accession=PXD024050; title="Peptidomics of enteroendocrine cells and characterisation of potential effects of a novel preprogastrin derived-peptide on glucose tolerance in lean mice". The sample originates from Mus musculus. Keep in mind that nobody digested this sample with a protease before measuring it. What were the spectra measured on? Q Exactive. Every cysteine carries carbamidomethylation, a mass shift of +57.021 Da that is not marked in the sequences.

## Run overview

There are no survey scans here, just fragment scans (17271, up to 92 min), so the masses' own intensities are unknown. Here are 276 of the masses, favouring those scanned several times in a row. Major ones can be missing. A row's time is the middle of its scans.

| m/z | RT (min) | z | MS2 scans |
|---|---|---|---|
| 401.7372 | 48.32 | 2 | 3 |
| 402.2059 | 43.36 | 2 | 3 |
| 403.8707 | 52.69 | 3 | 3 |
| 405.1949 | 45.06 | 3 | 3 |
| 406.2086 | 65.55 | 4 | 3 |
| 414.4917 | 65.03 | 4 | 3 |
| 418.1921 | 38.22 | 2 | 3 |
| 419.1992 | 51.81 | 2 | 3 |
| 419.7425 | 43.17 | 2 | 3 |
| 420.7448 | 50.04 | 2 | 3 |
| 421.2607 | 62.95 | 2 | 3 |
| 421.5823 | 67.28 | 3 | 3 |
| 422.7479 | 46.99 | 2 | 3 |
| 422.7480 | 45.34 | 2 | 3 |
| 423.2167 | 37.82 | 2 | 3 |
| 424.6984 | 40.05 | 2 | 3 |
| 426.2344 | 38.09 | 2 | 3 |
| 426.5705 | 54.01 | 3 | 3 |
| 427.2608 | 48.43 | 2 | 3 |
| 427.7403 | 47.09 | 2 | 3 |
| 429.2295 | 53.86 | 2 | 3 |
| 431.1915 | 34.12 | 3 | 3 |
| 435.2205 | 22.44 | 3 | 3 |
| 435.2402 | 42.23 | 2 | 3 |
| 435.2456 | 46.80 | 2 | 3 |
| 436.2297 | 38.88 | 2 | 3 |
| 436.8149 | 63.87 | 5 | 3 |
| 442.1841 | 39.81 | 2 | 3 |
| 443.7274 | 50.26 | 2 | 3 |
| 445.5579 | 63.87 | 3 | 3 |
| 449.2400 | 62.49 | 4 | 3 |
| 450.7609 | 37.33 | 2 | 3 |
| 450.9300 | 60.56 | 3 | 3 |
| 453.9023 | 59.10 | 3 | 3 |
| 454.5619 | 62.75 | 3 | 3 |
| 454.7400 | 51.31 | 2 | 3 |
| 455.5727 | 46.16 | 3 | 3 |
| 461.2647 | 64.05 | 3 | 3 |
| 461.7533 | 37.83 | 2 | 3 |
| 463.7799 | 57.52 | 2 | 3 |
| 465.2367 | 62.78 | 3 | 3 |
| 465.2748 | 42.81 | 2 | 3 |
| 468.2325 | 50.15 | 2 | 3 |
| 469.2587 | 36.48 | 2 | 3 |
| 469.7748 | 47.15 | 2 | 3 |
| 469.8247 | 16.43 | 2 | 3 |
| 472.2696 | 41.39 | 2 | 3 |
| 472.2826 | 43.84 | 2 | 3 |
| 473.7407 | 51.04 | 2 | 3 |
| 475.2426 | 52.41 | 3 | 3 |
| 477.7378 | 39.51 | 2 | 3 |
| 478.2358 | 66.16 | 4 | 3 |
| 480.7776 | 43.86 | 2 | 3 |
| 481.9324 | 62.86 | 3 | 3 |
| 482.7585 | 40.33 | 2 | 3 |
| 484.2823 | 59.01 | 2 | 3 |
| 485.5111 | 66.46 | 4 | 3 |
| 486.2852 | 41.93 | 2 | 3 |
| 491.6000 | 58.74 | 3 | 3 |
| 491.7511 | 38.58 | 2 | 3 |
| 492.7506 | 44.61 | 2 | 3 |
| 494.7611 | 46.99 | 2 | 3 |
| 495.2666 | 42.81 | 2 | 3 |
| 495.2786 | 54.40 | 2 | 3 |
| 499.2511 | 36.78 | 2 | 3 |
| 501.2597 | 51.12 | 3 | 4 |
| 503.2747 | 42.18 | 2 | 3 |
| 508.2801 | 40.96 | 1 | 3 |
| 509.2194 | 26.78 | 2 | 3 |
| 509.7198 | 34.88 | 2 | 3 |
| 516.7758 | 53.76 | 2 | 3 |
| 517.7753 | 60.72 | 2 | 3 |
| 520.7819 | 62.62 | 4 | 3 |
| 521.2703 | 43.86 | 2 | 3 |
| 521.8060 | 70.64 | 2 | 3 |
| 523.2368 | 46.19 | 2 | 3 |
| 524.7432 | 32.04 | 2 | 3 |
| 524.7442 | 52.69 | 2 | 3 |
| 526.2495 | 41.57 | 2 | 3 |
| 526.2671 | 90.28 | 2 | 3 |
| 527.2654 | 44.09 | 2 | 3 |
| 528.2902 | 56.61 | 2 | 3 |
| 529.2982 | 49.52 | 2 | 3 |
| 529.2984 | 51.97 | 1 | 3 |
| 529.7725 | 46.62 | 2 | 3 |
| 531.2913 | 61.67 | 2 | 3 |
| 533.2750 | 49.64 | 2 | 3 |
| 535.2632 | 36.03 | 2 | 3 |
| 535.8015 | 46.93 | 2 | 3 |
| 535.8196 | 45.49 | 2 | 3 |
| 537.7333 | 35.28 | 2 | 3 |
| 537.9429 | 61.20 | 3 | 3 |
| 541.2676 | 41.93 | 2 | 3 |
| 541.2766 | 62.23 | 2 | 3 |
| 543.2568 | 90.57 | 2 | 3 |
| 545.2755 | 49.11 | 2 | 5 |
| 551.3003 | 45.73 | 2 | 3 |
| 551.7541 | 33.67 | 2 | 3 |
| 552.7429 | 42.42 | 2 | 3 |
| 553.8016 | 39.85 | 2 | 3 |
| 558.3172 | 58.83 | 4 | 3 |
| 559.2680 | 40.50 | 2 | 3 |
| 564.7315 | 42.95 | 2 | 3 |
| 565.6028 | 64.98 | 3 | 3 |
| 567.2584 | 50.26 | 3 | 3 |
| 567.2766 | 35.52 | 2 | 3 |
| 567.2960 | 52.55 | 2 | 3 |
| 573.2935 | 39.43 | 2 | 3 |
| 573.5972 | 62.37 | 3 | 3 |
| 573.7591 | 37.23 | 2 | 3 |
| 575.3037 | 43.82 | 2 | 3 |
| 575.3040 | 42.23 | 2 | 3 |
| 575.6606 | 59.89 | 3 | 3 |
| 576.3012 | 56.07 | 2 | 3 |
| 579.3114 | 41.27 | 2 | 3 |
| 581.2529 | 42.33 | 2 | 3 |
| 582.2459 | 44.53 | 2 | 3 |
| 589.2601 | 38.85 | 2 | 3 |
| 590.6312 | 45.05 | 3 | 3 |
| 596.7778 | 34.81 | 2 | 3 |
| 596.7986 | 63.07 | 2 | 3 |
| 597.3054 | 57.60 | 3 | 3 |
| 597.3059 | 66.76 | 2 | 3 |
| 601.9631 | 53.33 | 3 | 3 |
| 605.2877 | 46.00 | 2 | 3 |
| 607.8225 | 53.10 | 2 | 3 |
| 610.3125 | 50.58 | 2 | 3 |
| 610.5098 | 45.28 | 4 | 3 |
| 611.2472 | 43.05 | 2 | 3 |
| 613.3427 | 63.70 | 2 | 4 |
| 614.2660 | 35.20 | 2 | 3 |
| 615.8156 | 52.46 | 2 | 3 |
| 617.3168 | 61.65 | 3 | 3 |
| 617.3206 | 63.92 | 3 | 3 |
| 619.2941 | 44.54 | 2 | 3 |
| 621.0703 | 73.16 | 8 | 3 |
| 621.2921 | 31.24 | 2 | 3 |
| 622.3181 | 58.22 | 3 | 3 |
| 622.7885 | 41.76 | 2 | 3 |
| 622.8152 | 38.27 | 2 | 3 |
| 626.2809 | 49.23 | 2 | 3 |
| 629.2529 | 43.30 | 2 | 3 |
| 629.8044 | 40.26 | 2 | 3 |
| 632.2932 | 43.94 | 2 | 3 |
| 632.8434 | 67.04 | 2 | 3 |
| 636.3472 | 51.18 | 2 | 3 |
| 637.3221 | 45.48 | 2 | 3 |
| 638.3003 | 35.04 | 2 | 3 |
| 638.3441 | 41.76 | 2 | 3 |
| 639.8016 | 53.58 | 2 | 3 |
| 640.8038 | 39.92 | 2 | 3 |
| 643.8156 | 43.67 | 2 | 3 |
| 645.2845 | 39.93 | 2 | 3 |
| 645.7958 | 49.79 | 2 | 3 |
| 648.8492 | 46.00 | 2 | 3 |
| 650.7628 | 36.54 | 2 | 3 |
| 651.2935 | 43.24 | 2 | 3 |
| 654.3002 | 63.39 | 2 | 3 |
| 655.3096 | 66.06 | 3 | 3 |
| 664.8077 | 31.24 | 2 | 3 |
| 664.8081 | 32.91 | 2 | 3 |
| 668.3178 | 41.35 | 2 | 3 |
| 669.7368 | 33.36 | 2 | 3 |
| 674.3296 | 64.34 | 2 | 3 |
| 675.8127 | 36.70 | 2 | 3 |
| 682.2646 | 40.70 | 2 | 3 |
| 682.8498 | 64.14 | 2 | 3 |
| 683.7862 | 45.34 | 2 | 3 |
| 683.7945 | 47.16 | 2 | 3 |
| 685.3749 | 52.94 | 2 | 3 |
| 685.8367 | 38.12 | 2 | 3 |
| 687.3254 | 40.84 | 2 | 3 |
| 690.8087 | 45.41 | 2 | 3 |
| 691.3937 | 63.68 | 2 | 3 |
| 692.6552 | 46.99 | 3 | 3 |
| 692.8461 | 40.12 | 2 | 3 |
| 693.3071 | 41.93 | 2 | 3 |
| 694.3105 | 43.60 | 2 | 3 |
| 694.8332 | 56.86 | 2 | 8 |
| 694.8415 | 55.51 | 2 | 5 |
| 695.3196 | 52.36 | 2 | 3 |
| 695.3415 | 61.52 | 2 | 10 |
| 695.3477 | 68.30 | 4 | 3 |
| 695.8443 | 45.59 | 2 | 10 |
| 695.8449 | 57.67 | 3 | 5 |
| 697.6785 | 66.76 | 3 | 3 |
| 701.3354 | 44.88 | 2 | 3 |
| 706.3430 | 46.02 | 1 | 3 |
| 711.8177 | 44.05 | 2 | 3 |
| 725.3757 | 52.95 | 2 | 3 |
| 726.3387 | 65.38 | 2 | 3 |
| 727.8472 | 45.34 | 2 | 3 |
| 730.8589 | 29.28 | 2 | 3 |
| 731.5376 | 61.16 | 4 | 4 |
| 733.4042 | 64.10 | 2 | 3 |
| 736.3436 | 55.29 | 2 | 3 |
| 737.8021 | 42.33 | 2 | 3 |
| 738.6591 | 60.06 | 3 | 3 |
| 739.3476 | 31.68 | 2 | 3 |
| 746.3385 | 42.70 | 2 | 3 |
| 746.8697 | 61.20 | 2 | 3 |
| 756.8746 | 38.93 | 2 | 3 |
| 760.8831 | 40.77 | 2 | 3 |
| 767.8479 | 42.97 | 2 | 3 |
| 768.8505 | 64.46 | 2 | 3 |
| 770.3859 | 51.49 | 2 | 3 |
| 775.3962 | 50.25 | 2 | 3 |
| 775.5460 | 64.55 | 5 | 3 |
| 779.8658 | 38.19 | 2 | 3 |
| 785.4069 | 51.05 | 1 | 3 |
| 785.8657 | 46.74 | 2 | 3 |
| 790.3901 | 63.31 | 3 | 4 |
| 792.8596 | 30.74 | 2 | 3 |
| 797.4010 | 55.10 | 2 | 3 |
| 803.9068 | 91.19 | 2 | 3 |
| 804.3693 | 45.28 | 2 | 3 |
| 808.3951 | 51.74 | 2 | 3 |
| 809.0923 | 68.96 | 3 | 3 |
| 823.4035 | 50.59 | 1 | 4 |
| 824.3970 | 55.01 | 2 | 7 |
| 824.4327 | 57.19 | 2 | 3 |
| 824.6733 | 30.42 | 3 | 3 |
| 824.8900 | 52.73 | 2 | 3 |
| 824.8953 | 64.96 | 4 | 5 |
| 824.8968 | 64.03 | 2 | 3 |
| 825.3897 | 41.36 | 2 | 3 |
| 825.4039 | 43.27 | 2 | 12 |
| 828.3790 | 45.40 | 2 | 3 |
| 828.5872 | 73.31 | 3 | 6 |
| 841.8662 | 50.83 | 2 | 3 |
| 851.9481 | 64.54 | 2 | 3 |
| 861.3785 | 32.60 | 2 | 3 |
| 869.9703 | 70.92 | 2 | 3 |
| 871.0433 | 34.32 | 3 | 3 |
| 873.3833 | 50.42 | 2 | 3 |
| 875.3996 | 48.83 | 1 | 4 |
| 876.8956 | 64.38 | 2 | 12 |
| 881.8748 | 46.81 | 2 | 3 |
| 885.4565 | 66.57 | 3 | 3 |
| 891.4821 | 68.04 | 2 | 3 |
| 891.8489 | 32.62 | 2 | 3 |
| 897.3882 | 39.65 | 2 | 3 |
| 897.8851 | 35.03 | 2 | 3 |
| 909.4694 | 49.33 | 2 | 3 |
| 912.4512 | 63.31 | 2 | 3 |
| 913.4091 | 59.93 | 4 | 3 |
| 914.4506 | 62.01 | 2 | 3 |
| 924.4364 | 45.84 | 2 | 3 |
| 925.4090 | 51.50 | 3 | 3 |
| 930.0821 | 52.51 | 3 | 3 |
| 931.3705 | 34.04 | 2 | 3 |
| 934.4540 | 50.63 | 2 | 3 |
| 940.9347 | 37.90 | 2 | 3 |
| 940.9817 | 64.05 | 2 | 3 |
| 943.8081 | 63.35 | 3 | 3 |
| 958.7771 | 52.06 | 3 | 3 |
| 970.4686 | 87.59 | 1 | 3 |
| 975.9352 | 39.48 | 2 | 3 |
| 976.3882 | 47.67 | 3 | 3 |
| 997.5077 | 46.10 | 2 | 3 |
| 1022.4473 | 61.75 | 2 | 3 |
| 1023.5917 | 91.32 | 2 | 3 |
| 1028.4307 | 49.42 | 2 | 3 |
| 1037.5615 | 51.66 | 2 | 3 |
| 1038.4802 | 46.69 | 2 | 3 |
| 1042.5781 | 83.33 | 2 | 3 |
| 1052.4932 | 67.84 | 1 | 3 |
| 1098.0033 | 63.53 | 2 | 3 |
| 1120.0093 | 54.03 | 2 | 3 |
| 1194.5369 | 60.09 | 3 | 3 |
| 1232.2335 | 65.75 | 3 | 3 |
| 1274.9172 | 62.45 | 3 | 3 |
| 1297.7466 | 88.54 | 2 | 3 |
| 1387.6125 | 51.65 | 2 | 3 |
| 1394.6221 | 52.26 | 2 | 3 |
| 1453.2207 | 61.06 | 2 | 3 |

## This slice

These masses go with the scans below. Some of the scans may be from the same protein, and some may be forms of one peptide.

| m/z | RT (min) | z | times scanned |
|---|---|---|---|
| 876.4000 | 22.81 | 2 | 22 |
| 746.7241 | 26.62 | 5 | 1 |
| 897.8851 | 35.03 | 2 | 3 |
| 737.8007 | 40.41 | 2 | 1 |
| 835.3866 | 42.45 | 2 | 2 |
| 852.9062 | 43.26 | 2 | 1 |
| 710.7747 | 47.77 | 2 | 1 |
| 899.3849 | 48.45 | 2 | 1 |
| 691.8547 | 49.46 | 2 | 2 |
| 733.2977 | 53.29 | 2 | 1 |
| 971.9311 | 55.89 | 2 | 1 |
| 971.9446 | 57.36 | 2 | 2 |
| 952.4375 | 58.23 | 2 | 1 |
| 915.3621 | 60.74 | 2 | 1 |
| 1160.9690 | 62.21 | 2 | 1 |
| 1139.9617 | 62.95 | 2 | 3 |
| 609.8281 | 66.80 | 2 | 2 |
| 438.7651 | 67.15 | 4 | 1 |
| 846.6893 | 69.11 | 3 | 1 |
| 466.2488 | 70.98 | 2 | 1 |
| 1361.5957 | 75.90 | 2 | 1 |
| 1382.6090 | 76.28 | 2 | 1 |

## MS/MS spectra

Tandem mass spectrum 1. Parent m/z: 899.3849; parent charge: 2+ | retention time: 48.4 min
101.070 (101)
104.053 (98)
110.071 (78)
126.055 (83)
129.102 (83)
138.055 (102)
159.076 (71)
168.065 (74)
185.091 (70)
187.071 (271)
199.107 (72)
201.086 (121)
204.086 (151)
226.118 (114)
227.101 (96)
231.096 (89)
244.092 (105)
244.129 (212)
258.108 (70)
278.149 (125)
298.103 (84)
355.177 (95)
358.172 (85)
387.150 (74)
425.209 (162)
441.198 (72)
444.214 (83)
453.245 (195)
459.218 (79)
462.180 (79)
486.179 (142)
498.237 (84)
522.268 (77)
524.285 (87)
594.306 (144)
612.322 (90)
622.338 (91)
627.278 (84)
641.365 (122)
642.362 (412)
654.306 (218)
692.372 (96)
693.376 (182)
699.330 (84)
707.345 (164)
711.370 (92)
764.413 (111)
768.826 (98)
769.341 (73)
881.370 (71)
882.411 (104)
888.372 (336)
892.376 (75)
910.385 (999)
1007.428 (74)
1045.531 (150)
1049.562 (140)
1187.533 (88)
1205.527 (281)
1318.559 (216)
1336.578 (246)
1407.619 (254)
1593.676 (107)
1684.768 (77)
Possible peptides:
  SISHPESGDPPTMAEGEG (prob. 99%)
Source protein: Acyl-coenzyme A thioesterase 11 (Acot11, Q8VHQ9)
Fragment annotation:
- y5, 462.180
- y9, 888.372
- b4, 425.209
- b5 +P, 522.268
- b9, 910.385
- b10 +P, 1007.428
- b12 +PT, 1205.527
- b13 +M, 1336.578
- b14 +A, 1407.619
- b15++ +E, 768.826
- b16 +G, 1593.676
- y2-H2O, 187.071
- y3-H2O, 244.092
- b9-H2O, 892.376
- b12-H2O, 1187.533
- b13-H2O, 1318.559
- int. PT, 199.107
- int. AE, 201.086
- int. PE, 227.101
- int. AEG, 258.108
- int. AEGE, 387.150
- int. PESGD, 486.179
- int. PPTMA, 498.237
- int. PPTMAE, 627.278
- imm. M, 104.053
- imm. H, 110.071

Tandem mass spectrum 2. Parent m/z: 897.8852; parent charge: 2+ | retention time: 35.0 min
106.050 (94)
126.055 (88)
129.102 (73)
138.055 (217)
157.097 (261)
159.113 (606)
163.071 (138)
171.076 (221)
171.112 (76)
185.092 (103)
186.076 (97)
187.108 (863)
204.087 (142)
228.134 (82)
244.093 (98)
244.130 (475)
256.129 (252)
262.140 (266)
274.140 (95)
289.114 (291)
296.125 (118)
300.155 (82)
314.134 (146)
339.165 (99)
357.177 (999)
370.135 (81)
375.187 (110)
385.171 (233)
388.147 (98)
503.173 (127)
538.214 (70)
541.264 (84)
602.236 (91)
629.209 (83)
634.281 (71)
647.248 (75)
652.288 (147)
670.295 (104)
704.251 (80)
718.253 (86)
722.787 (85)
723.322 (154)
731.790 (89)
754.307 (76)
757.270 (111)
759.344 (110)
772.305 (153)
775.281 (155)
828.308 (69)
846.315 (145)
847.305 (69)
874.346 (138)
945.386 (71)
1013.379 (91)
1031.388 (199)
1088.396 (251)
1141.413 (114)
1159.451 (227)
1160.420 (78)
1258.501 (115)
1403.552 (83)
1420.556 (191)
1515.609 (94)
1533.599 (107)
Possible peptides:
  SVSTPSEAGSQDSGDGAVGS (prob. 90%)
Source protein: Cytoplasmic dynein 1 intermediate chain 2 (Dync1i2, O88487)
Fragment annotation:
- y1 +S, 106.050
- y2 +G, 163.071
- y3 +V, 262.140
- b2 +SV, 187.108
- b3 +S, 274.140
- b4 +T, 375.187
- y3-H2O, 244.130
- y10-H2O, 874.346
- y16-NH3, 1403.552
- b3-H2O, 256.129
- b4-H2O, 357.177
- b6-H2O, 541.264
- b17-H2O, 1515.609
- a2, 159.113
- int. VG-CO, 129.102
- int. VG, 157.097
- int. AV, 171.112
- int. PS, 185.092
- int. GAV, 228.134
- int. QD, 244.093
- int. PSE-H2O, 296.125
- int. PSE, 314.134
- int. PSEA, 385.171
- int. GSQD, 388.147

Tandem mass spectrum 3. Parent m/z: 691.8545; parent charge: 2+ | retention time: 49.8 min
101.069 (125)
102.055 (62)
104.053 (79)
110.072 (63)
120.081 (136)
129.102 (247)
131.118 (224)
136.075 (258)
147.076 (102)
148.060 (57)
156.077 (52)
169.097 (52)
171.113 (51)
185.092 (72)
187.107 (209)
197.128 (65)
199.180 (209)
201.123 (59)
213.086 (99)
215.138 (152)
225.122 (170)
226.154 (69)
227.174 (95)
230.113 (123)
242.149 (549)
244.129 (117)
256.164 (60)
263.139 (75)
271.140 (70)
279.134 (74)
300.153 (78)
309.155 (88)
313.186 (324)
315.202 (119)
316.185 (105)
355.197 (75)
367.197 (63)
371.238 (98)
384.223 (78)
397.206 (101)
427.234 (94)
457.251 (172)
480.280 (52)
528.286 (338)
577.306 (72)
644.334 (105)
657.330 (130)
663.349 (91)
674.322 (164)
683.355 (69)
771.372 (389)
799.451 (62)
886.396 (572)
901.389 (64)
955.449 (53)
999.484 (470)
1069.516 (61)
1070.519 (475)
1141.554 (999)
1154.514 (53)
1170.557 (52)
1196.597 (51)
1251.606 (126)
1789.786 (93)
Possible peptides:
  LQAALDNEAGGRPA (prob. 99%)
Source protein: Heterogeneous nuclear ribonucleoprotein U (Hnrnpu, Q8VEK3)
Fragment annotation:
- y2 +PA, 187.107
- y5 +GGR, 457.251
- y6 +A, 528.286
- y7 +E, 657.330
- y8 +N, 771.372
- y9 +D, 886.396
- y10 +L, 999.484
- y11 +A, 1070.519
- y12 +A, 1141.554
- b2 +LQ, 242.149
- b3 +A, 313.186
- b4 +A, 384.223
- b12, 1196.597
- y2-H2O, 169.097
- y13-H2O, 1251.606
- b2-NH3, 225.122
- b4-NH3, 367.197
- b5-NH3, 480.280
- int. AAL, 256.164
- int. QAA, 271.140
- int. ALD, 300.153
- imm. Q, 101.069
- imm. E, 102.055

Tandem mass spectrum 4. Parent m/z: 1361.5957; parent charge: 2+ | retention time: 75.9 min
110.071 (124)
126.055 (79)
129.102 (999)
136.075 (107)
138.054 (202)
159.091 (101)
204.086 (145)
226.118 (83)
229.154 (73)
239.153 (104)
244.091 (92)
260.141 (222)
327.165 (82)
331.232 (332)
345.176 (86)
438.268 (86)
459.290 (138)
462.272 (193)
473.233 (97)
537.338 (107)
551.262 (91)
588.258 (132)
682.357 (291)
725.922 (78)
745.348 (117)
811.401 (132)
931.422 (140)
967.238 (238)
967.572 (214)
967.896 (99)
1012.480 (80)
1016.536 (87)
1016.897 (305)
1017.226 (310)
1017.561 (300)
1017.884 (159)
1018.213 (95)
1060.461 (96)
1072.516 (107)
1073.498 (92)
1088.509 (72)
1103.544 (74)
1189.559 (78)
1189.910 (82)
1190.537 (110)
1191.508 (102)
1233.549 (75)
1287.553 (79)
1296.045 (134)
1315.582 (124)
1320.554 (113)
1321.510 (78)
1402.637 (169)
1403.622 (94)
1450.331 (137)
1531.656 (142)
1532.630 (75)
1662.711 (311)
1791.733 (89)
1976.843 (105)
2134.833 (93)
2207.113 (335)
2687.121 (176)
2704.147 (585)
Possible peptides:
  TKDQNGTWEMESNENFEGYMKAL (prob. 99%)
Source protein: Retinol-binding protein 2 (Rbp2, Q08652)
Fragment annotation:
- y3 +KAL, 331.232
- y4 +M, 462.272
- y6 +GY, 682.357
- y7 +E, 811.401
- y9 +NF, 1072.516
- y11 +NE, 1315.582
- y12 +S, 1402.637
- y13 +E, 1531.656
- y14 +M, 1662.711
- y15 +E, 1791.733
- b3 +TKD, 345.176
- b4 +Q, 473.233
- b7 +NGT, 745.348
- b8 +W, 931.422
- b9 +E, 1060.461
- b10 +M, 1191.508
- b11 +E, 1320.554
- b22++, 1296.045
- b3-H2O, 327.165
- imm. Y, 136.075
- imm. W, 159.091

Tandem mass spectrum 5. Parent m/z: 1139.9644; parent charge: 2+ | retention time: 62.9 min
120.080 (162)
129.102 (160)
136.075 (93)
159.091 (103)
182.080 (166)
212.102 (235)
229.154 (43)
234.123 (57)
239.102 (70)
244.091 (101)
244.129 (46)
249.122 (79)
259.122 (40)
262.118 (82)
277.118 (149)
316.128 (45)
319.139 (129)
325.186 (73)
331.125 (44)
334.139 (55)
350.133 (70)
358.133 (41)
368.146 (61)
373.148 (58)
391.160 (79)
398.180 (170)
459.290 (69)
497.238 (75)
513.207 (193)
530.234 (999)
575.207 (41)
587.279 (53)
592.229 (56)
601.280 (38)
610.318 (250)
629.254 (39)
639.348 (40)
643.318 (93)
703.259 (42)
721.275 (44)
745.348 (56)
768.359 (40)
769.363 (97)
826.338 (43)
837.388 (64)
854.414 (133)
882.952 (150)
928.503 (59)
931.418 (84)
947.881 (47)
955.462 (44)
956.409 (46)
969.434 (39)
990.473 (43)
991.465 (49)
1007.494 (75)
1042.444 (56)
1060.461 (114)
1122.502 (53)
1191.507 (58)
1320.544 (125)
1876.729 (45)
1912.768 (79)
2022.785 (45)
Against scan 4, this peptide measures about 443.26 Da lighter. Recurring here: that scan's b7, b8, b9, b10 and b11. Shifted by that mass: that scan's y6 to 239.102 (y2 here), y7 to 368.146 (y3 here), y9 to 629.254 (y5 here).
Possible peptides:
  TKDQNGTWEMESNENFEGY (prob. 99%)
Source protein: Retinol-binding protein 2 (Rbp2, Q08652)
Fragment annotation:
- y1 +Y, 182.080
- y2 +G, 239.102
- y3 +E, 368.146
- y5 +NF, 629.254
- b5, 587.279
- b7 +GT, 745.348
- b8 +W, 931.418
- b9 +E, 1060.461
- b10 +M, 1191.507
- b11 +E, 1320.544
- b16++, 956.409
- y3-H2O, 350.133
- b9-H2O, 1042.444
- b16-NH3++, 947.881
- b17-H2O, 2022.785
- int. FEG-H2O, 316.128
- int. ESN, 331.125
- int. FEG, 334.139
- int. DQN, 358.133
- int. ENF-H2O, 373.148
- int. ENF, 391.160
- imm. F, 120.080
- imm. Y, 136.075
- imm. W, 159.091

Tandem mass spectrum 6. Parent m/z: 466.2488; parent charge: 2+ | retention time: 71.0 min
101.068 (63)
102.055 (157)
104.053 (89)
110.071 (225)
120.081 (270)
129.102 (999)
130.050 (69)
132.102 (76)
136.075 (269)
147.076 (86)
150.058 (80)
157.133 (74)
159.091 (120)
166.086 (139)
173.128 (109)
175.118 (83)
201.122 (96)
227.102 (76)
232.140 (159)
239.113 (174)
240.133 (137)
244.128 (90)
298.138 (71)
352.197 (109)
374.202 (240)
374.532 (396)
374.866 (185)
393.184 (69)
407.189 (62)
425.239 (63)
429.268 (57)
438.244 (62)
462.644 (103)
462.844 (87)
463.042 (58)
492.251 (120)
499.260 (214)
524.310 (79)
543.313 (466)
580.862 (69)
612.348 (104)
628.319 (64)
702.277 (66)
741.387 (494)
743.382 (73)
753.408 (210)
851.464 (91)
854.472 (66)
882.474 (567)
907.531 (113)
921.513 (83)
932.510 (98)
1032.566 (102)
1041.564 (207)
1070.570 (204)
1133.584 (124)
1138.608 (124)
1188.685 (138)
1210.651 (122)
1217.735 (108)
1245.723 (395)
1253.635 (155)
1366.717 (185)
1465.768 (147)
Possible peptides: no reliable match

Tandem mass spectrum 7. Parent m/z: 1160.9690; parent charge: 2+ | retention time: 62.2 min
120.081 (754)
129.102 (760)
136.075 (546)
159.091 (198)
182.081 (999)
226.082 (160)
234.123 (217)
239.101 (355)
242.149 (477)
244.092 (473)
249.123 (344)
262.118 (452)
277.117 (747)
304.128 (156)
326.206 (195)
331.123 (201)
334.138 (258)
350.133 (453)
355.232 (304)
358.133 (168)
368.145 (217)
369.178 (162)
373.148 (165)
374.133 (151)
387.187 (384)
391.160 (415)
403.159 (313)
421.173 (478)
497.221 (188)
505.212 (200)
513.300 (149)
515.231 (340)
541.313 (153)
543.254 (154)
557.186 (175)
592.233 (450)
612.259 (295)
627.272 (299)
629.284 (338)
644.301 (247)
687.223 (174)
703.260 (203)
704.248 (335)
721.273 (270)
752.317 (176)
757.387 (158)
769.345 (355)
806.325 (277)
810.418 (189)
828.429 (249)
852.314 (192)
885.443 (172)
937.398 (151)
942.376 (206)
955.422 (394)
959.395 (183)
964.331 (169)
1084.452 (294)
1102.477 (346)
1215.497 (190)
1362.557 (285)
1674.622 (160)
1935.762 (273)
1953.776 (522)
Against scan 5, the neutral mass is about 42.01 Da heavier. The peaks in common include scan 5's y1, y2 and y3. Moved by the same mass: that scan's b5 to 629.284, b9 to 1102.477, b11 to 1362.557.
Possible peptides:
  [+42.0106]-TKDQNGTWEMESNENFEGY (prob. 90%)
Source protein: Retinol-binding protein 2 (Rbp2, Q08652)
Fragment annotation:
- y1 +Y, 182.081
- y2 +G, 239.101
- y3 +E, 368.145
- b3 +[+42.0106]-TKD, 387.187
- b5 +QN, 629.284
- b9, 1102.477
- b11 +ME, 1362.557
- b16, 1953.776
- y3-H2O, 350.133
- y14-H2O, 1674.622
- b3-H2O, 369.178
- b5-NH3, 612.259
- b7-H2O, 769.345
- b8-H2O, 955.422
- b10-H2O, 1215.497
- b16-H2O, 1935.762
- int. ESN, 331.123
- int. FEG, 334.138
- int. DQN, 358.133
- int. ENF-H2O, 373.148
- int. ENF, 391.160
- imm. F, 120.081
- imm. Y, 136.075
- imm. W, 159.091

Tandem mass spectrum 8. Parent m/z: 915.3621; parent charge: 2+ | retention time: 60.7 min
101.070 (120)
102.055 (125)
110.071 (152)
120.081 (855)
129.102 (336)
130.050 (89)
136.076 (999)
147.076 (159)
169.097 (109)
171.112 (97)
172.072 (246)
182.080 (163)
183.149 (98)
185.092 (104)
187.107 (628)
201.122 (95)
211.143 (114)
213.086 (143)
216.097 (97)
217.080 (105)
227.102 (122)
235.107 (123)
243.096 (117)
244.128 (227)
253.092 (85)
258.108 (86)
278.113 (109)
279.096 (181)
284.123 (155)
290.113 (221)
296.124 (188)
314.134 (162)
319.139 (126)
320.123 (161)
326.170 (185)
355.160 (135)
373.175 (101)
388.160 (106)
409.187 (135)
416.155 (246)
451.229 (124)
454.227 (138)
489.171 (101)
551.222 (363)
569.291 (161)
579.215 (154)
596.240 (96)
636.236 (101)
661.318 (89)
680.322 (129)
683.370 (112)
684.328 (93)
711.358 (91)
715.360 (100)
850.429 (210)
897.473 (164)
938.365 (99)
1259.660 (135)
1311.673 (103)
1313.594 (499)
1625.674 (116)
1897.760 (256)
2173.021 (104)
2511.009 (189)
Possible peptides:
  FGGGNYGGGGNYNDFGNY (prob. 90%)
Source protein: Heterogeneous nuclear ribonucleoprotein A3 (Hnrnpa3, Q8BG05)
Fragment annotation:
- y1 +Y, 182.080
- y2 +N, 296.124
- b4, 319.139
- b6 +NY, 596.240
- b11, 938.365
- y2-H2O, 278.113
- y2-NH3, 279.096
- b5-NH3, 416.155
- b6-NH3, 579.215
- b7-NH3, 636.236
- int. GGG, 172.072
- int. DFG, 320.123
- imm. F, 120.081
- imm. Y, 136.076

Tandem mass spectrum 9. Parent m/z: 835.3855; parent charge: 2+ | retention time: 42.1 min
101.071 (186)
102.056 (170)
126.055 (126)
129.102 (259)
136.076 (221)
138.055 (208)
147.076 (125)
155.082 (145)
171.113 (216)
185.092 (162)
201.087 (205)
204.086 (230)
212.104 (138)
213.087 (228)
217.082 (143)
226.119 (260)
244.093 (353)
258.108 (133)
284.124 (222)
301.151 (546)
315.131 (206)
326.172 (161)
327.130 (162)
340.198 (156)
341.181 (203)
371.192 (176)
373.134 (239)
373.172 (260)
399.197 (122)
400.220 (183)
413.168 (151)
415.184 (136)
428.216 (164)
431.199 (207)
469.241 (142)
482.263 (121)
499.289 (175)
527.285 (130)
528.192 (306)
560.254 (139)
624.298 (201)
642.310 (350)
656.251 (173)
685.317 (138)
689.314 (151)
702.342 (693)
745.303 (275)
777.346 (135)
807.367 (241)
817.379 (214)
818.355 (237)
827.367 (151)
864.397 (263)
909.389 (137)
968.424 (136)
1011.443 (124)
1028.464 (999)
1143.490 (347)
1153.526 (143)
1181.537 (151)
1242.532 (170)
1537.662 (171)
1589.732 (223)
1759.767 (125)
Possible peptides:
  LGEGAVDPNDPNKENT (prob. 90%)
Source protein: Ras GTPase-activating-like protein IQGAP2 (Iqgap2, Q3UQ44)
Fragment annotation:
- y6, 702.342
- y9 +PND, 1028.464
- y10 +D, 1143.490
- b2 +LG, 171.113
- b5 +EGA, 428.216
- b6 +V, 527.285
- b7 +D, 642.310
- b10 +PND, 968.424
- y1-H2O, 102.056
- y2-NH3, 217.082
- y6-NH3, 685.317
- y9-NH3, 1011.443
- b7-H2O, 624.298
- a5, 400.220
- a6, 499.289
- int. GEG, 244.093
- int. EGA, 258.108
- int. GEGA, 315.131
- int. DPN, 327.130
- int. PNK, 340.198
- int. PNKE, 469.241

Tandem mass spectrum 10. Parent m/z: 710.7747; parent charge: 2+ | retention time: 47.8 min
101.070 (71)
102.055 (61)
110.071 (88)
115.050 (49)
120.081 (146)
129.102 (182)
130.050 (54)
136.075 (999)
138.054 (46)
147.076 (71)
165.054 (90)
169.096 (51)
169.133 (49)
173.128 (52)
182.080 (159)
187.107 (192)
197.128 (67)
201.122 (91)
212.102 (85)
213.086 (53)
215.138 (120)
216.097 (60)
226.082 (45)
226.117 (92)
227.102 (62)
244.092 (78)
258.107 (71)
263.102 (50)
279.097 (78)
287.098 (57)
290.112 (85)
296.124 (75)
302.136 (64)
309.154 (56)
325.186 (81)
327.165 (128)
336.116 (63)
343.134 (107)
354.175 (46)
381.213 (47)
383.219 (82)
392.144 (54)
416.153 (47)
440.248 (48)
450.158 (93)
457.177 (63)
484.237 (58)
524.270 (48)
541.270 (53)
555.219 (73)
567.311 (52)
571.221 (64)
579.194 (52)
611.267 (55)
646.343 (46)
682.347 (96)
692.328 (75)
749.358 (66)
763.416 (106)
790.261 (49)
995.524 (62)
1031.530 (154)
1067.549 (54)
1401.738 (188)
Possible peptides:
  DGYNEGGNFGGGNY (prob. 90%)
Source protein: Heterogeneous nuclear ribonucleoprotein A3 (Hnrnpa3, Q8BG05)
Fragment annotation:
- y1 +Y, 182.080
- y2 +N, 296.124
- b3 +DGY, 336.116
- b4 +N, 450.158
- b5 +E, 579.194
- y2-NH3, 279.097
- b8-NH3, 790.261
- int. EGG-H2O, 226.082
- int. EGG, 244.092
- imm. E, 102.055
- imm. F, 120.081
- imm. Y, 136.075

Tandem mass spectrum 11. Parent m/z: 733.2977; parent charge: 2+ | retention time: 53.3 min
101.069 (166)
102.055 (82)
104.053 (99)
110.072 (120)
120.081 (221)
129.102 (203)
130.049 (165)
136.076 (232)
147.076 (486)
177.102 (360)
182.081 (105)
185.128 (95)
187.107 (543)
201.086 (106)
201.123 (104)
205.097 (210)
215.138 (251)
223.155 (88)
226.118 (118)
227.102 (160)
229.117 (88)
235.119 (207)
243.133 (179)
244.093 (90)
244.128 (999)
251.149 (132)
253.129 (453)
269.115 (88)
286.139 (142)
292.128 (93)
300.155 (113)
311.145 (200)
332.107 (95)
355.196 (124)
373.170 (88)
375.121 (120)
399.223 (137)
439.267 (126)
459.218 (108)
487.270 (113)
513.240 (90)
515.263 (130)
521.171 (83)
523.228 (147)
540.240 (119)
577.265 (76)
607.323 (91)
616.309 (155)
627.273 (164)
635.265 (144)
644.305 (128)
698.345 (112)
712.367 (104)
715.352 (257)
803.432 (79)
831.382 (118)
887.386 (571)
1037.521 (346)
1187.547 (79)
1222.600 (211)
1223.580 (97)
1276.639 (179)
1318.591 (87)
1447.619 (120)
Possible peptides:
  GFGSDDPYSSAEPH (prob. 90%)
Source protein: Transcription intermediary factor 1-beta (Trim28, Q62318)
Fragment annotation:
- y2 +PH, 253.129
- y5 +SAE, 540.240
- y6 +S, 627.273
- y8 +PY, 887.386
- b2 +GF, 205.097
- y2-H2O, 235.119
- a2, 177.102
- int. FGS, 292.128
- int. PYSSAE, 635.265
- imm. E, 102.055
- imm. H, 110.072
- imm. F, 120.081
- imm. Y, 136.076

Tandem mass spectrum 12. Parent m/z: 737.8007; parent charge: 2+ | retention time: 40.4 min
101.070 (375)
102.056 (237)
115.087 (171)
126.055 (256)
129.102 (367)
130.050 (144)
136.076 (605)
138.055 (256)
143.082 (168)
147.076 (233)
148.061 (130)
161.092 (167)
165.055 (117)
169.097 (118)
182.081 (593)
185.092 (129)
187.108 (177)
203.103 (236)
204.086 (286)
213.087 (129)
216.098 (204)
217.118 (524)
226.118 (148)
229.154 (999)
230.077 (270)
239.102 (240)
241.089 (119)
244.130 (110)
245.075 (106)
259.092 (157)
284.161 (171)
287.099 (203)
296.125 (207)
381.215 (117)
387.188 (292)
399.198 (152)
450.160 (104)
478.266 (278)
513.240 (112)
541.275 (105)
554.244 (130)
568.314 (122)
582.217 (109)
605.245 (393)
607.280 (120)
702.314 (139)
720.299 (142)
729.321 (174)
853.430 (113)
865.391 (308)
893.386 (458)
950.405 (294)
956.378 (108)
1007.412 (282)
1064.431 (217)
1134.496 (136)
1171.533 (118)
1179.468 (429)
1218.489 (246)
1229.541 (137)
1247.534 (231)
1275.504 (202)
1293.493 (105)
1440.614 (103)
Possible peptides:
  GGGGGGSRGSYGGGDGGY (prob. 90%)
Source protein: Heterogeneous nuclear ribonucleoprotein A3 (Hnrnpa3, Q8BG05)
Fragment annotation:
- y1 +Y, 182.081
- y2 +G, 239.102
- y3 +G, 296.125
- y7, 582.217
- b11, 893.386
- b12 +G, 950.405
- b13 +G, 1007.412
- b14 +G, 1064.431
- b15 +D, 1179.468
- y5-H2O, 450.160
- b16-H2O, 1218.489
- b17-H2O, 1275.504
- a11, 865.391
- int. GGD, 230.077
- int. GGGD, 287.099
- imm. Y, 136.076

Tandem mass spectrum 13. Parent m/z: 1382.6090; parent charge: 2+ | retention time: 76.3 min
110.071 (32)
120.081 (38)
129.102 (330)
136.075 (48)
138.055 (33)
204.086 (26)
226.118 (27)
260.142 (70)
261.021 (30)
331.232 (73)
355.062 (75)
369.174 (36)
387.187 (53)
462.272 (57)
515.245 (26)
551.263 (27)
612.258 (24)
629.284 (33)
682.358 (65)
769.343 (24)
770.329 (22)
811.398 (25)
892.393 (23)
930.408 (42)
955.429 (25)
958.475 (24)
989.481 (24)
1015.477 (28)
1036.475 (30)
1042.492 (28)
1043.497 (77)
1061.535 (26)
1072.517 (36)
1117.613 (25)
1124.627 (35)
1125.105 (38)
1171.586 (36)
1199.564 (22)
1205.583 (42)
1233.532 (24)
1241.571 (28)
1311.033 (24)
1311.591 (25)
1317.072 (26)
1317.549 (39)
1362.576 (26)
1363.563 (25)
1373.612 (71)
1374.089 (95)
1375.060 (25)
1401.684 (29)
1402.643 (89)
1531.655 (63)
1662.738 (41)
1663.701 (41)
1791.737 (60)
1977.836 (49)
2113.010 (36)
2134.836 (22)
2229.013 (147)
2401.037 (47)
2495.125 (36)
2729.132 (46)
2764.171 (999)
Against scan 4, this peptide measures about 42.03 Da heavier. Shared peaks include scan 4's y4, y6, y7, y9, y12, y13, y14 and y15. Moved by the same mass, divided by the ion's charge: that scan's b10 to 1233.532, b11 to 1362.576, b22++ to 1317.072.
Possible peptides:
  [+42.0106]-TKDQNGTWEMESNENFEGYMKAL (prob. 90%)
Source protein: Retinol-binding protein 2 (Rbp2, Q08652)
Fragment annotation:
- y3 +KAL, 331.232
- y4 +M, 462.272
- y6 +GY, 682.358
- y7 +E, 811.398
- y8 +F, 958.475
- y9 +N, 1072.517
- y12 +SNE, 1402.643
- y13 +E, 1531.655
- y14 +M, 1662.738
- y15 +E, 1791.737
- y16 +W, 1977.836
- b3 +[+42.0106]-TKD, 387.187
- b4 +Q, 515.245
- b5 +N, 629.284
- b10, 1233.532
- b11 +E, 1362.576
- b22++, 1317.072
- b3-H2O, 369.174
- b5-NH3, 612.258
- b7-H2O, 769.343
- b7-NH3, 770.329
- b8-H2O, 955.429
- prec-H2O++, 1373.612
- prec-NH3++, 1374.089
- prec, 2764.171
- imm. F, 120.081
- imm. Y, 136.075

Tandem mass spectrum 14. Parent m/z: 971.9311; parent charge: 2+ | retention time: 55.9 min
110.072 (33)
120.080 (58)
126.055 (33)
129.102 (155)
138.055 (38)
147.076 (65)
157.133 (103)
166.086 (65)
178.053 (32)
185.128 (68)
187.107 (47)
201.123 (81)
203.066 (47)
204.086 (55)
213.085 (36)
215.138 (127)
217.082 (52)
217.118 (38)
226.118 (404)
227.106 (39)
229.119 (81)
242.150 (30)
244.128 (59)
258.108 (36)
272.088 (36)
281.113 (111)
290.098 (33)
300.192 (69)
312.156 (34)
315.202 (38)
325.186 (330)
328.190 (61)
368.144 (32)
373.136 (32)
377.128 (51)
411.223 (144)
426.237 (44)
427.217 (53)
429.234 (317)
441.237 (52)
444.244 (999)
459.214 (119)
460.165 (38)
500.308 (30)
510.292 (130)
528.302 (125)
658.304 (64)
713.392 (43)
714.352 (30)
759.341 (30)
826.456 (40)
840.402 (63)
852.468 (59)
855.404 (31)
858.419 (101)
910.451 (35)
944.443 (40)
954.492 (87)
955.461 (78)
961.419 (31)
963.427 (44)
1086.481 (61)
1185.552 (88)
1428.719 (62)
Possible peptides:
  AIDDKDTVNNVDTSSSDF (prob. 90%)
Source protein: Scaffold attachment factor B1 (Safb, D3YXK2)
Fragment annotation:
- y1 +F, 166.086
- y2 +D, 281.113
- y3 +S, 368.144
- b2 +AI, 185.128
- b6, 658.304
- b8 +TV, 858.419
- b8-H2O, 840.402
- a2, 157.133
- imm. F, 120.080

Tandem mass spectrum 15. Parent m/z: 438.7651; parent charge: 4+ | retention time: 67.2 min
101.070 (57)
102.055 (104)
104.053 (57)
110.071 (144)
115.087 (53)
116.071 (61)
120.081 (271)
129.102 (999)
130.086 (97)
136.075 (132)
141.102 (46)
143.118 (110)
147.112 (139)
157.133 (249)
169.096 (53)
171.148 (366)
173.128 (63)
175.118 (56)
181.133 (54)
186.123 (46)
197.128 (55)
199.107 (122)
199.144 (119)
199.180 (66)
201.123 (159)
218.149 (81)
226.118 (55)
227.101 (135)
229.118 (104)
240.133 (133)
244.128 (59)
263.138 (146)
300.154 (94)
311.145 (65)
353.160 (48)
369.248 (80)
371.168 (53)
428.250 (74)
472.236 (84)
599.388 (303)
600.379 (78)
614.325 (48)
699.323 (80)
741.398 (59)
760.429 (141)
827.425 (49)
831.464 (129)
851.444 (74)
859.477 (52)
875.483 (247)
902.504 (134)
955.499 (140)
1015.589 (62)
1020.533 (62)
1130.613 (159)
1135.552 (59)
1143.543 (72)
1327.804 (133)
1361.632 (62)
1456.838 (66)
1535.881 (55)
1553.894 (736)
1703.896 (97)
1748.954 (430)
Possible peptides:
  VVPEKGTADKKPAVGKK (prob. 90%)
Source protein: Large ribosomal subunit protein uL4 (Rpl4, Q9D8E6)
Fragment annotation:
- y1 +K, 147.112
- y6, 599.388
- y13, 1327.804
- y14 +E, 1456.838
- y15 +P, 1553.894
- b2 +VV, 199.144
- y1-H2O, 129.102
- y1-NH3, 130.086
- y15-H2O, 1535.881
- b2-H2O, 181.133
- a2, 171.148
- imm. E, 102.055

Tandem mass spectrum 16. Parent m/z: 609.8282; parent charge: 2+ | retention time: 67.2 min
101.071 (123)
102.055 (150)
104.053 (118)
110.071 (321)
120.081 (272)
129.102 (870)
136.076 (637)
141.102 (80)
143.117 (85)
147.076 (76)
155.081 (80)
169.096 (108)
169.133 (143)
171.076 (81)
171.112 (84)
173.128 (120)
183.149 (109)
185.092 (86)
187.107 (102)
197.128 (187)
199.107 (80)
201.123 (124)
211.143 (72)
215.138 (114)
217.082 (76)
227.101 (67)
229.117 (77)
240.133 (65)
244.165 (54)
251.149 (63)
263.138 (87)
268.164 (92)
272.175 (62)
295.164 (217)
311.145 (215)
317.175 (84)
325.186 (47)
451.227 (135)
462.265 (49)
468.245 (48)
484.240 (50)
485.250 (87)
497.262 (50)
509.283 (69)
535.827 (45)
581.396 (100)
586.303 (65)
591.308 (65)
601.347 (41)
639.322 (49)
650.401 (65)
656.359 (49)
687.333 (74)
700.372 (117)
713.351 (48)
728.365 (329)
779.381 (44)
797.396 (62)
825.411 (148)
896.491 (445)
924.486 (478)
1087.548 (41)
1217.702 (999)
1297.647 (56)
Possible peptides:
  SERVGAGAPVYL (prob. 90%)
Source protein: Histone H2A type 1-B (H2ac4, C0HKE1) (or a close relative)
Fragment annotation:
- y2 +YL, 295.164
- b2 +SE, 217.082
- b8, 728.365
- b9 +P, 825.411
- b10 +V, 924.486
- b11 +Y, 1087.548
- b7-H2O, 639.322
- a8, 700.372
- a10, 896.491
- int. APV, 268.164
- int. GAPV, 325.186
- imm. E, 102.055
- imm. Y, 136.076

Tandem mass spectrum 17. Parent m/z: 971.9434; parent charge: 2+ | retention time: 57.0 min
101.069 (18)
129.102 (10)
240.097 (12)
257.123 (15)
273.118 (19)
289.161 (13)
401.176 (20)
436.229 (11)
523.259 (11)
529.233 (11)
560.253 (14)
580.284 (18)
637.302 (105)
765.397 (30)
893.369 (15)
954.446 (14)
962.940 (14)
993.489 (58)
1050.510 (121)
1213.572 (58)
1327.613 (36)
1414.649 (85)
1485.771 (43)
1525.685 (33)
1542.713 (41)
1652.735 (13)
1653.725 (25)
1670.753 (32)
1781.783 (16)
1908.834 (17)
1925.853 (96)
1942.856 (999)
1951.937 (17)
Possible peptides:
  SGQQQSNYGPMKGGSFGGR (prob. 99%)
Source protein: Heterogeneous nuclear ribonucleoprotein A3 (Hnrnpa3, Q8BG05)
Fragment annotation:
- y3 +GGR, 289.161
- y4 +F, 436.229
- y5 +S, 523.259
- y6 +G, 580.284
- y7 +G, 637.302
- y8 +K, 765.397
- y10 +PM, 993.489
- y11 +G, 1050.510
- y12 +Y, 1213.572
- y13 +N, 1327.613
- y14 +S, 1414.649
- y15 +Q, 1542.713
- y16 +Q, 1670.753
- b3 +SGQ, 273.118
- b4 +Q, 401.176
- b5 +Q, 529.233
- b8 +SNY, 893.369
- y15-NH3, 1525.685
- y16-NH3, 1653.725
- y17-NH3, 1781.783
- prec-H2O++, 962.940
- imm. Q, 101.069

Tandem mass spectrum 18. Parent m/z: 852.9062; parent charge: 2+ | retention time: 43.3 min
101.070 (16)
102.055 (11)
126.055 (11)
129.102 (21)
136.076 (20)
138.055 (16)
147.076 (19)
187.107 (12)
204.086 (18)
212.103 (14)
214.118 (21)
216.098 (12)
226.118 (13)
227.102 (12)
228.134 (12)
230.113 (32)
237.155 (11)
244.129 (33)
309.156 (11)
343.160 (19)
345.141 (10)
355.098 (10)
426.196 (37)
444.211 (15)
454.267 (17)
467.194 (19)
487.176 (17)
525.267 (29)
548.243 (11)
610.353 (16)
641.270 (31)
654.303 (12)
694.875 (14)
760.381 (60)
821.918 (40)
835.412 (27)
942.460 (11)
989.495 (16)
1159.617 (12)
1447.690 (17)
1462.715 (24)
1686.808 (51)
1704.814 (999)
Possible peptides:
  TQDSANVTQPSLDSNK (prob. 90%)
Source protein: Serine/threonine-protein kinase 10 (Stk10, O55098)
Fragment annotation:
- y7, 760.381
- y9 +TQ, 989.495
- b2 +TQ, 230.113
- b3 +D, 345.141
- y1-H2O, 129.102
- y2-NH3, 244.129
- b2-H2O, 212.103
- prec, 1704.814
- imm. Q, 101.070

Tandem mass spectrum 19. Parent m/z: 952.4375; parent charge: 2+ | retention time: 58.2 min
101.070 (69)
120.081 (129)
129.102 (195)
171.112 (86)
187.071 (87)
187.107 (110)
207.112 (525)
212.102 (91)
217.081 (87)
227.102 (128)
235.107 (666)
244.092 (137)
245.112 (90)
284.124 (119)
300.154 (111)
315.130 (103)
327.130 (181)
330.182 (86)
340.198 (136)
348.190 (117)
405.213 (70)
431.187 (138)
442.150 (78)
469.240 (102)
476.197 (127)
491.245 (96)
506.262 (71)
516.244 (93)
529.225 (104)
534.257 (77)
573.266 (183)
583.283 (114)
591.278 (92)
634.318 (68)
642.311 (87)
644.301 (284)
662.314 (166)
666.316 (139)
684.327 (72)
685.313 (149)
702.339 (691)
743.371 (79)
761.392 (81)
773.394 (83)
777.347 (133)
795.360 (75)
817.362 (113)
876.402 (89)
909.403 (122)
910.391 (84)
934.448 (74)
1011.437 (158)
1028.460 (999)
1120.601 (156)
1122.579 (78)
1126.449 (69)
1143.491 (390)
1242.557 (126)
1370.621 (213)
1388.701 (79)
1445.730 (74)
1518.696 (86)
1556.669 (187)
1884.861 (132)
Compared with scan 9, this peptide measures about 234.10 Da heavier. The peaks in common include that scan's y6, y9 and y10. Moved by the same mass: that scan's b2 to 405.213 (b4 here), b5 to 662.314 (b7 here), b6 to 761.392 (b8 here), b7 to 876.402 (b9 here).
Possible peptides:
  SFLGEGAVDPNDPNKENT (prob. 99%)
Source protein: Ras GTPase-activating-like protein IQGAP2 (Iqgap2, Q3UQ44)
Fragment annotation:
- y4, 491.245
- y6 +PN, 702.339
- y7 +D, 817.362
- y9 +PN, 1028.460
- y10 +D, 1143.491
- y11 +V, 1242.557
- y13 +GA, 1370.621
- y15 +GE, 1556.669
- b2 +SF, 235.107
- b3 +L, 348.190
- b4 +G, 405.213
- b5 +E, 534.257
- b6 +G, 591.278
- b7 +A, 662.314
- b8 +V, 761.392
- b9 +D, 876.402
- y2-NH3, 217.081
- y6-H2O, 684.327
- y6-NH3, 685.313
- y9-NH3, 1011.437
- y10-NH3, 1126.449
- b3-H2O, 330.182
- b5-H2O, 516.244
- b6-H2O, 573.266
- b7-H2O, 644.301
- b8-H2O, 743.371
- a2, 207.112
- a5, 506.262
- a7, 634.318
- int. LG, 171.112
- int. GE, 187.071
- int. PN, 212.102
- int. EN, 244.092
- int. LGE, 300.154
- int. GEGA, 315.130
- int. DPN, 327.130
- int. PNK, 340.198
- int. PNKE, 469.240
- int. PNKEN, 583.283
- int. PNDPNK, 666.316
- imm. F, 120.081

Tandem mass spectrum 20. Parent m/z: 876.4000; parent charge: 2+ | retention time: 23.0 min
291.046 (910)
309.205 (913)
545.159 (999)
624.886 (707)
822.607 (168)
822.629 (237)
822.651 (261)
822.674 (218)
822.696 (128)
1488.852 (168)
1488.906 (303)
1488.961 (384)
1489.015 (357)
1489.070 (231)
Possible peptides:
  SHCCYSSAAAGNLIIQ (prob. 60%)
Source protein: Protein SSUH2 homolog (Ssuh2, Q8C3L1), if the peptide is right
Fragment annotation:
- b4, 545.159

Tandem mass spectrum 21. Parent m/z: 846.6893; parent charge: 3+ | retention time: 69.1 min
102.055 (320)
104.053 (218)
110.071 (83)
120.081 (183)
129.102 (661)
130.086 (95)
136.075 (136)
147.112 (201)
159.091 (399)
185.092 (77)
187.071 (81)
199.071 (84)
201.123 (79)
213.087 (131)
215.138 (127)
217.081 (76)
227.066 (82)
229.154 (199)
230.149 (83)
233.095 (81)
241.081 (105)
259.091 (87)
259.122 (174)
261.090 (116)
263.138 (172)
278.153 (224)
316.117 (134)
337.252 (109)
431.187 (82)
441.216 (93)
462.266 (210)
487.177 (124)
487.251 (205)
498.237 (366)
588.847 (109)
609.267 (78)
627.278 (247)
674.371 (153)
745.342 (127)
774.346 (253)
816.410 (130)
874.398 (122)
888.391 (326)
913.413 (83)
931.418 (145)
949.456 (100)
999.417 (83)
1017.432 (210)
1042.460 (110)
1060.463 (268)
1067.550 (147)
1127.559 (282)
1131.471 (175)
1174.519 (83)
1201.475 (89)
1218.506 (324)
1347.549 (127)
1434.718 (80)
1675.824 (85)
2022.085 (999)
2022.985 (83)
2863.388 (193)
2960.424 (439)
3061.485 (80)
Against scan 4, the neutral mass is about 184.13 Da lighter. Recurring here: that scan's b7, b8 and b9. Shifted by that mass: that scan's y6 to 498.237 (y4 here), y7 to 627.278 (y5 here), y9 to 888.391 (y7 here), y11 to 1131.471 (y9 here), y12 to 1218.506 (y10 here).
Possible peptides:
  TKDQNGTWEMESNENFEGYMK (prob. 99%)
Source protein: Retinol-binding protein 2 (Rbp2, Q08652)
Fragment annotation:
- y1 +K, 147.112
- y2 +M, 278.153
- y3 +Y, 441.216
- y4 +G, 498.237
- y5 +E, 627.278
- y6 +F, 774.346
- y7 +N, 888.391
- y8 +E, 1017.432
- y9 +N, 1131.471
- y10 +S, 1218.506
- y11 +E, 1347.549
- b2 +TK, 230.149
- b7, 745.342
- b8 +W, 931.418
- b9 +E, 1060.463
- y1-H2O, 129.102
- y1-NH3, 130.086
- y5-H2O, 609.267
- y8-H2O, 999.417
- y10-NH3, 1201.475
- b8-H2O, 913.413
- b9-H2O, 1042.460
- int. EG, 187.071
- int. ES-H2O, 199.071
- int. ES, 217.081
- int. EM-CO, 233.095
- int. EM, 261.090
- imm. E, 102.055
- imm. M, 104.053
- imm. F, 120.081
- imm. Y, 136.075
- imm. W, 159.091

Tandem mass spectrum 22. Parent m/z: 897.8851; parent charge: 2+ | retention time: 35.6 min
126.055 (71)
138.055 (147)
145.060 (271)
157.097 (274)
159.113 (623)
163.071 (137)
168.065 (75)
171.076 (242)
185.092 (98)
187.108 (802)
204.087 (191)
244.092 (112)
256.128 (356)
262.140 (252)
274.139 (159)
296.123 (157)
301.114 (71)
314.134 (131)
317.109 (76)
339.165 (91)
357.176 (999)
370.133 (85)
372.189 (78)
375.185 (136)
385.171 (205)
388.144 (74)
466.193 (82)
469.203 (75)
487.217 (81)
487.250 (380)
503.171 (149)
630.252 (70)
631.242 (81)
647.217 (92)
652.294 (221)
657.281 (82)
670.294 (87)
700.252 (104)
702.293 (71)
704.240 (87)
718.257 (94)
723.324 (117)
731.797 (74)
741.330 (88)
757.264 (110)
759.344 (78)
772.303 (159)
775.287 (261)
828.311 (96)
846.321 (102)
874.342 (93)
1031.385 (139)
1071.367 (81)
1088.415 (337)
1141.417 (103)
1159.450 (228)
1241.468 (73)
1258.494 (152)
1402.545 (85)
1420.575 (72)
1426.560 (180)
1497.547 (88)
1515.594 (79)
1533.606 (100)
Same precursor as scan 2. Shared peaks include that scan's b2, b3, b4, y2 and y3.
Possible peptides:
  SVSTPSEAGSQDSGDGAVGS (prob. 90%)
Source protein: Cytoplasmic dynein 1 intermediate chain 2 (Dync1i2, O88487)
Fragment annotation:
- y2 +GS, 163.071
- y3 +V, 262.140
- y16, 1420.575
- b2 +SV, 187.108
- b3 +S, 274.139
- b4 +T, 375.185
- b8, 759.344
- b17, 1533.606
- y2-H2O, 145.060
- y5-H2O, 372.189
- y6-H2O, 487.217
- y10-H2O, 874.342
- y16-H2O, 1402.545
- b3-H2O, 256.128
- b4-H2O, 357.176
- b7-H2O, 670.294
- b8-H2O, 741.330
- b17-H2O, 1515.594
- a2, 159.113
- int. VG, 157.097
- int. PS, 185.092
- int. QD, 244.092
- int. PSE-H2O, 296.123
- int. GDGA, 301.114
- int. PSE, 314.134
- int. SGDG, 317.109
- int. PSEA, 385.171
- int. GSQD, 388.144

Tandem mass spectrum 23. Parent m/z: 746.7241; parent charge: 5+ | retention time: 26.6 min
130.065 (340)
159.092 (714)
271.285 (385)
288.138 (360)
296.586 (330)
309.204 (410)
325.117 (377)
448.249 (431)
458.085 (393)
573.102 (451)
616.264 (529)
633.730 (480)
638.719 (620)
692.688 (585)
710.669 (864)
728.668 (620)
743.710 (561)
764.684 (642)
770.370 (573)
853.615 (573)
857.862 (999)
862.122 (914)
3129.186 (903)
Possible peptides: no peptide assigned

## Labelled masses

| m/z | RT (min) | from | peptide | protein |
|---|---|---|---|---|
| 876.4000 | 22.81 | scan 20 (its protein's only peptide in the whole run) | SHCCYSSAAAGNLIIQ (uncertain) | Ssuh2, if the peptide is right (rests on one peptide) |
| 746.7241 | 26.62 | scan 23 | unlabelled | - |
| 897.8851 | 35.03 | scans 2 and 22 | SVSTPSEAGSQDSGDGAVGS | Dync1i2 |
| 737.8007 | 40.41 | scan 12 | GGGGGGSRGSYGGGDGGY | Hnrnpa3 |
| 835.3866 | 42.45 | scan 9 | LGEGAVDPNDPNKENT | Iqgap2 |
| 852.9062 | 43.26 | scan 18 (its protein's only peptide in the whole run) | TQDSANVTQPSLDSNK | Stk10 (rests on one peptide) |
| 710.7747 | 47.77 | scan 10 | DGYNEGGNFGGGNY | Hnrnpa3 |
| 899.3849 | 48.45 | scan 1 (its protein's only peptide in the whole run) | SISHPESGDPPTMAEGEG | Acot11 (rests on one peptide) |
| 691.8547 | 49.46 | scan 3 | LQAALDNEAGGRPA | Hnrnpu |
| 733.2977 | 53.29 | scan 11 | GFGSDDPYSSAEPH | Trim28 |
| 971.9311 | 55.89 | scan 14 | AIDDKDTVNNVDTSSSDF | Safb |
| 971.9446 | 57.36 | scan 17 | SGQQQSNYGPMKGGSFGGR | Hnrnpa3 |
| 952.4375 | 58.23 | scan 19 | SFLGEGAVDPNDPNKENT | Iqgap2 |
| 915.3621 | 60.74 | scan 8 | FGGGNYGGGGNYNDFGNY | Hnrnpa3 |
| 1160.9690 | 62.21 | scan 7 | [+42.0106]-TKDQNGTWEMESNENFEGY | Rbp2 |
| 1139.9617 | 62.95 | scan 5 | TKDQNGTWEMESNENFEGY | Rbp2 |
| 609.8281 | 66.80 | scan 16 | SERVGAGAPVYL | H2ac4 (or a close relative) |
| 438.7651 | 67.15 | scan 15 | VVPEKGTADKKPAVGKK | Rpl4 |
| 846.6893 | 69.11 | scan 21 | TKDQNGTWEMESNENFEGYMK | Rbp2 |
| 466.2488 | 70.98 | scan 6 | unlabelled | - |
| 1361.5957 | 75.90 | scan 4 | TKDQNGTWEMESNENFEGYMKAL | Rbp2 |
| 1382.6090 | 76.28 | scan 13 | [+42.0106]-TKDQNGTWEMESNENFEGYMKAL | Rbp2 |

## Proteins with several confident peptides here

- Scans 4, 5, 7, 13 and 21: 3 peptides of Retinol-binding protein 2 (Rbp2, Q08652). These scans cover residues 2-24 of its 134 residues.
- Scans 8, 10, 12 and 17: 4 peptides of Heterogeneous nuclear ribonucleoprotein A3 (Hnrnpa3, Q8BG05). These scans cover residues 250-267 and 311-355 of its 379 residues.
- Scans 9 and 19: 2 peptides of Ras GTPase-activating-like protein IQGAP2 (Iqgap2, Q3UQ44). These scans cover residues 1252-1269 of its 1575 residues.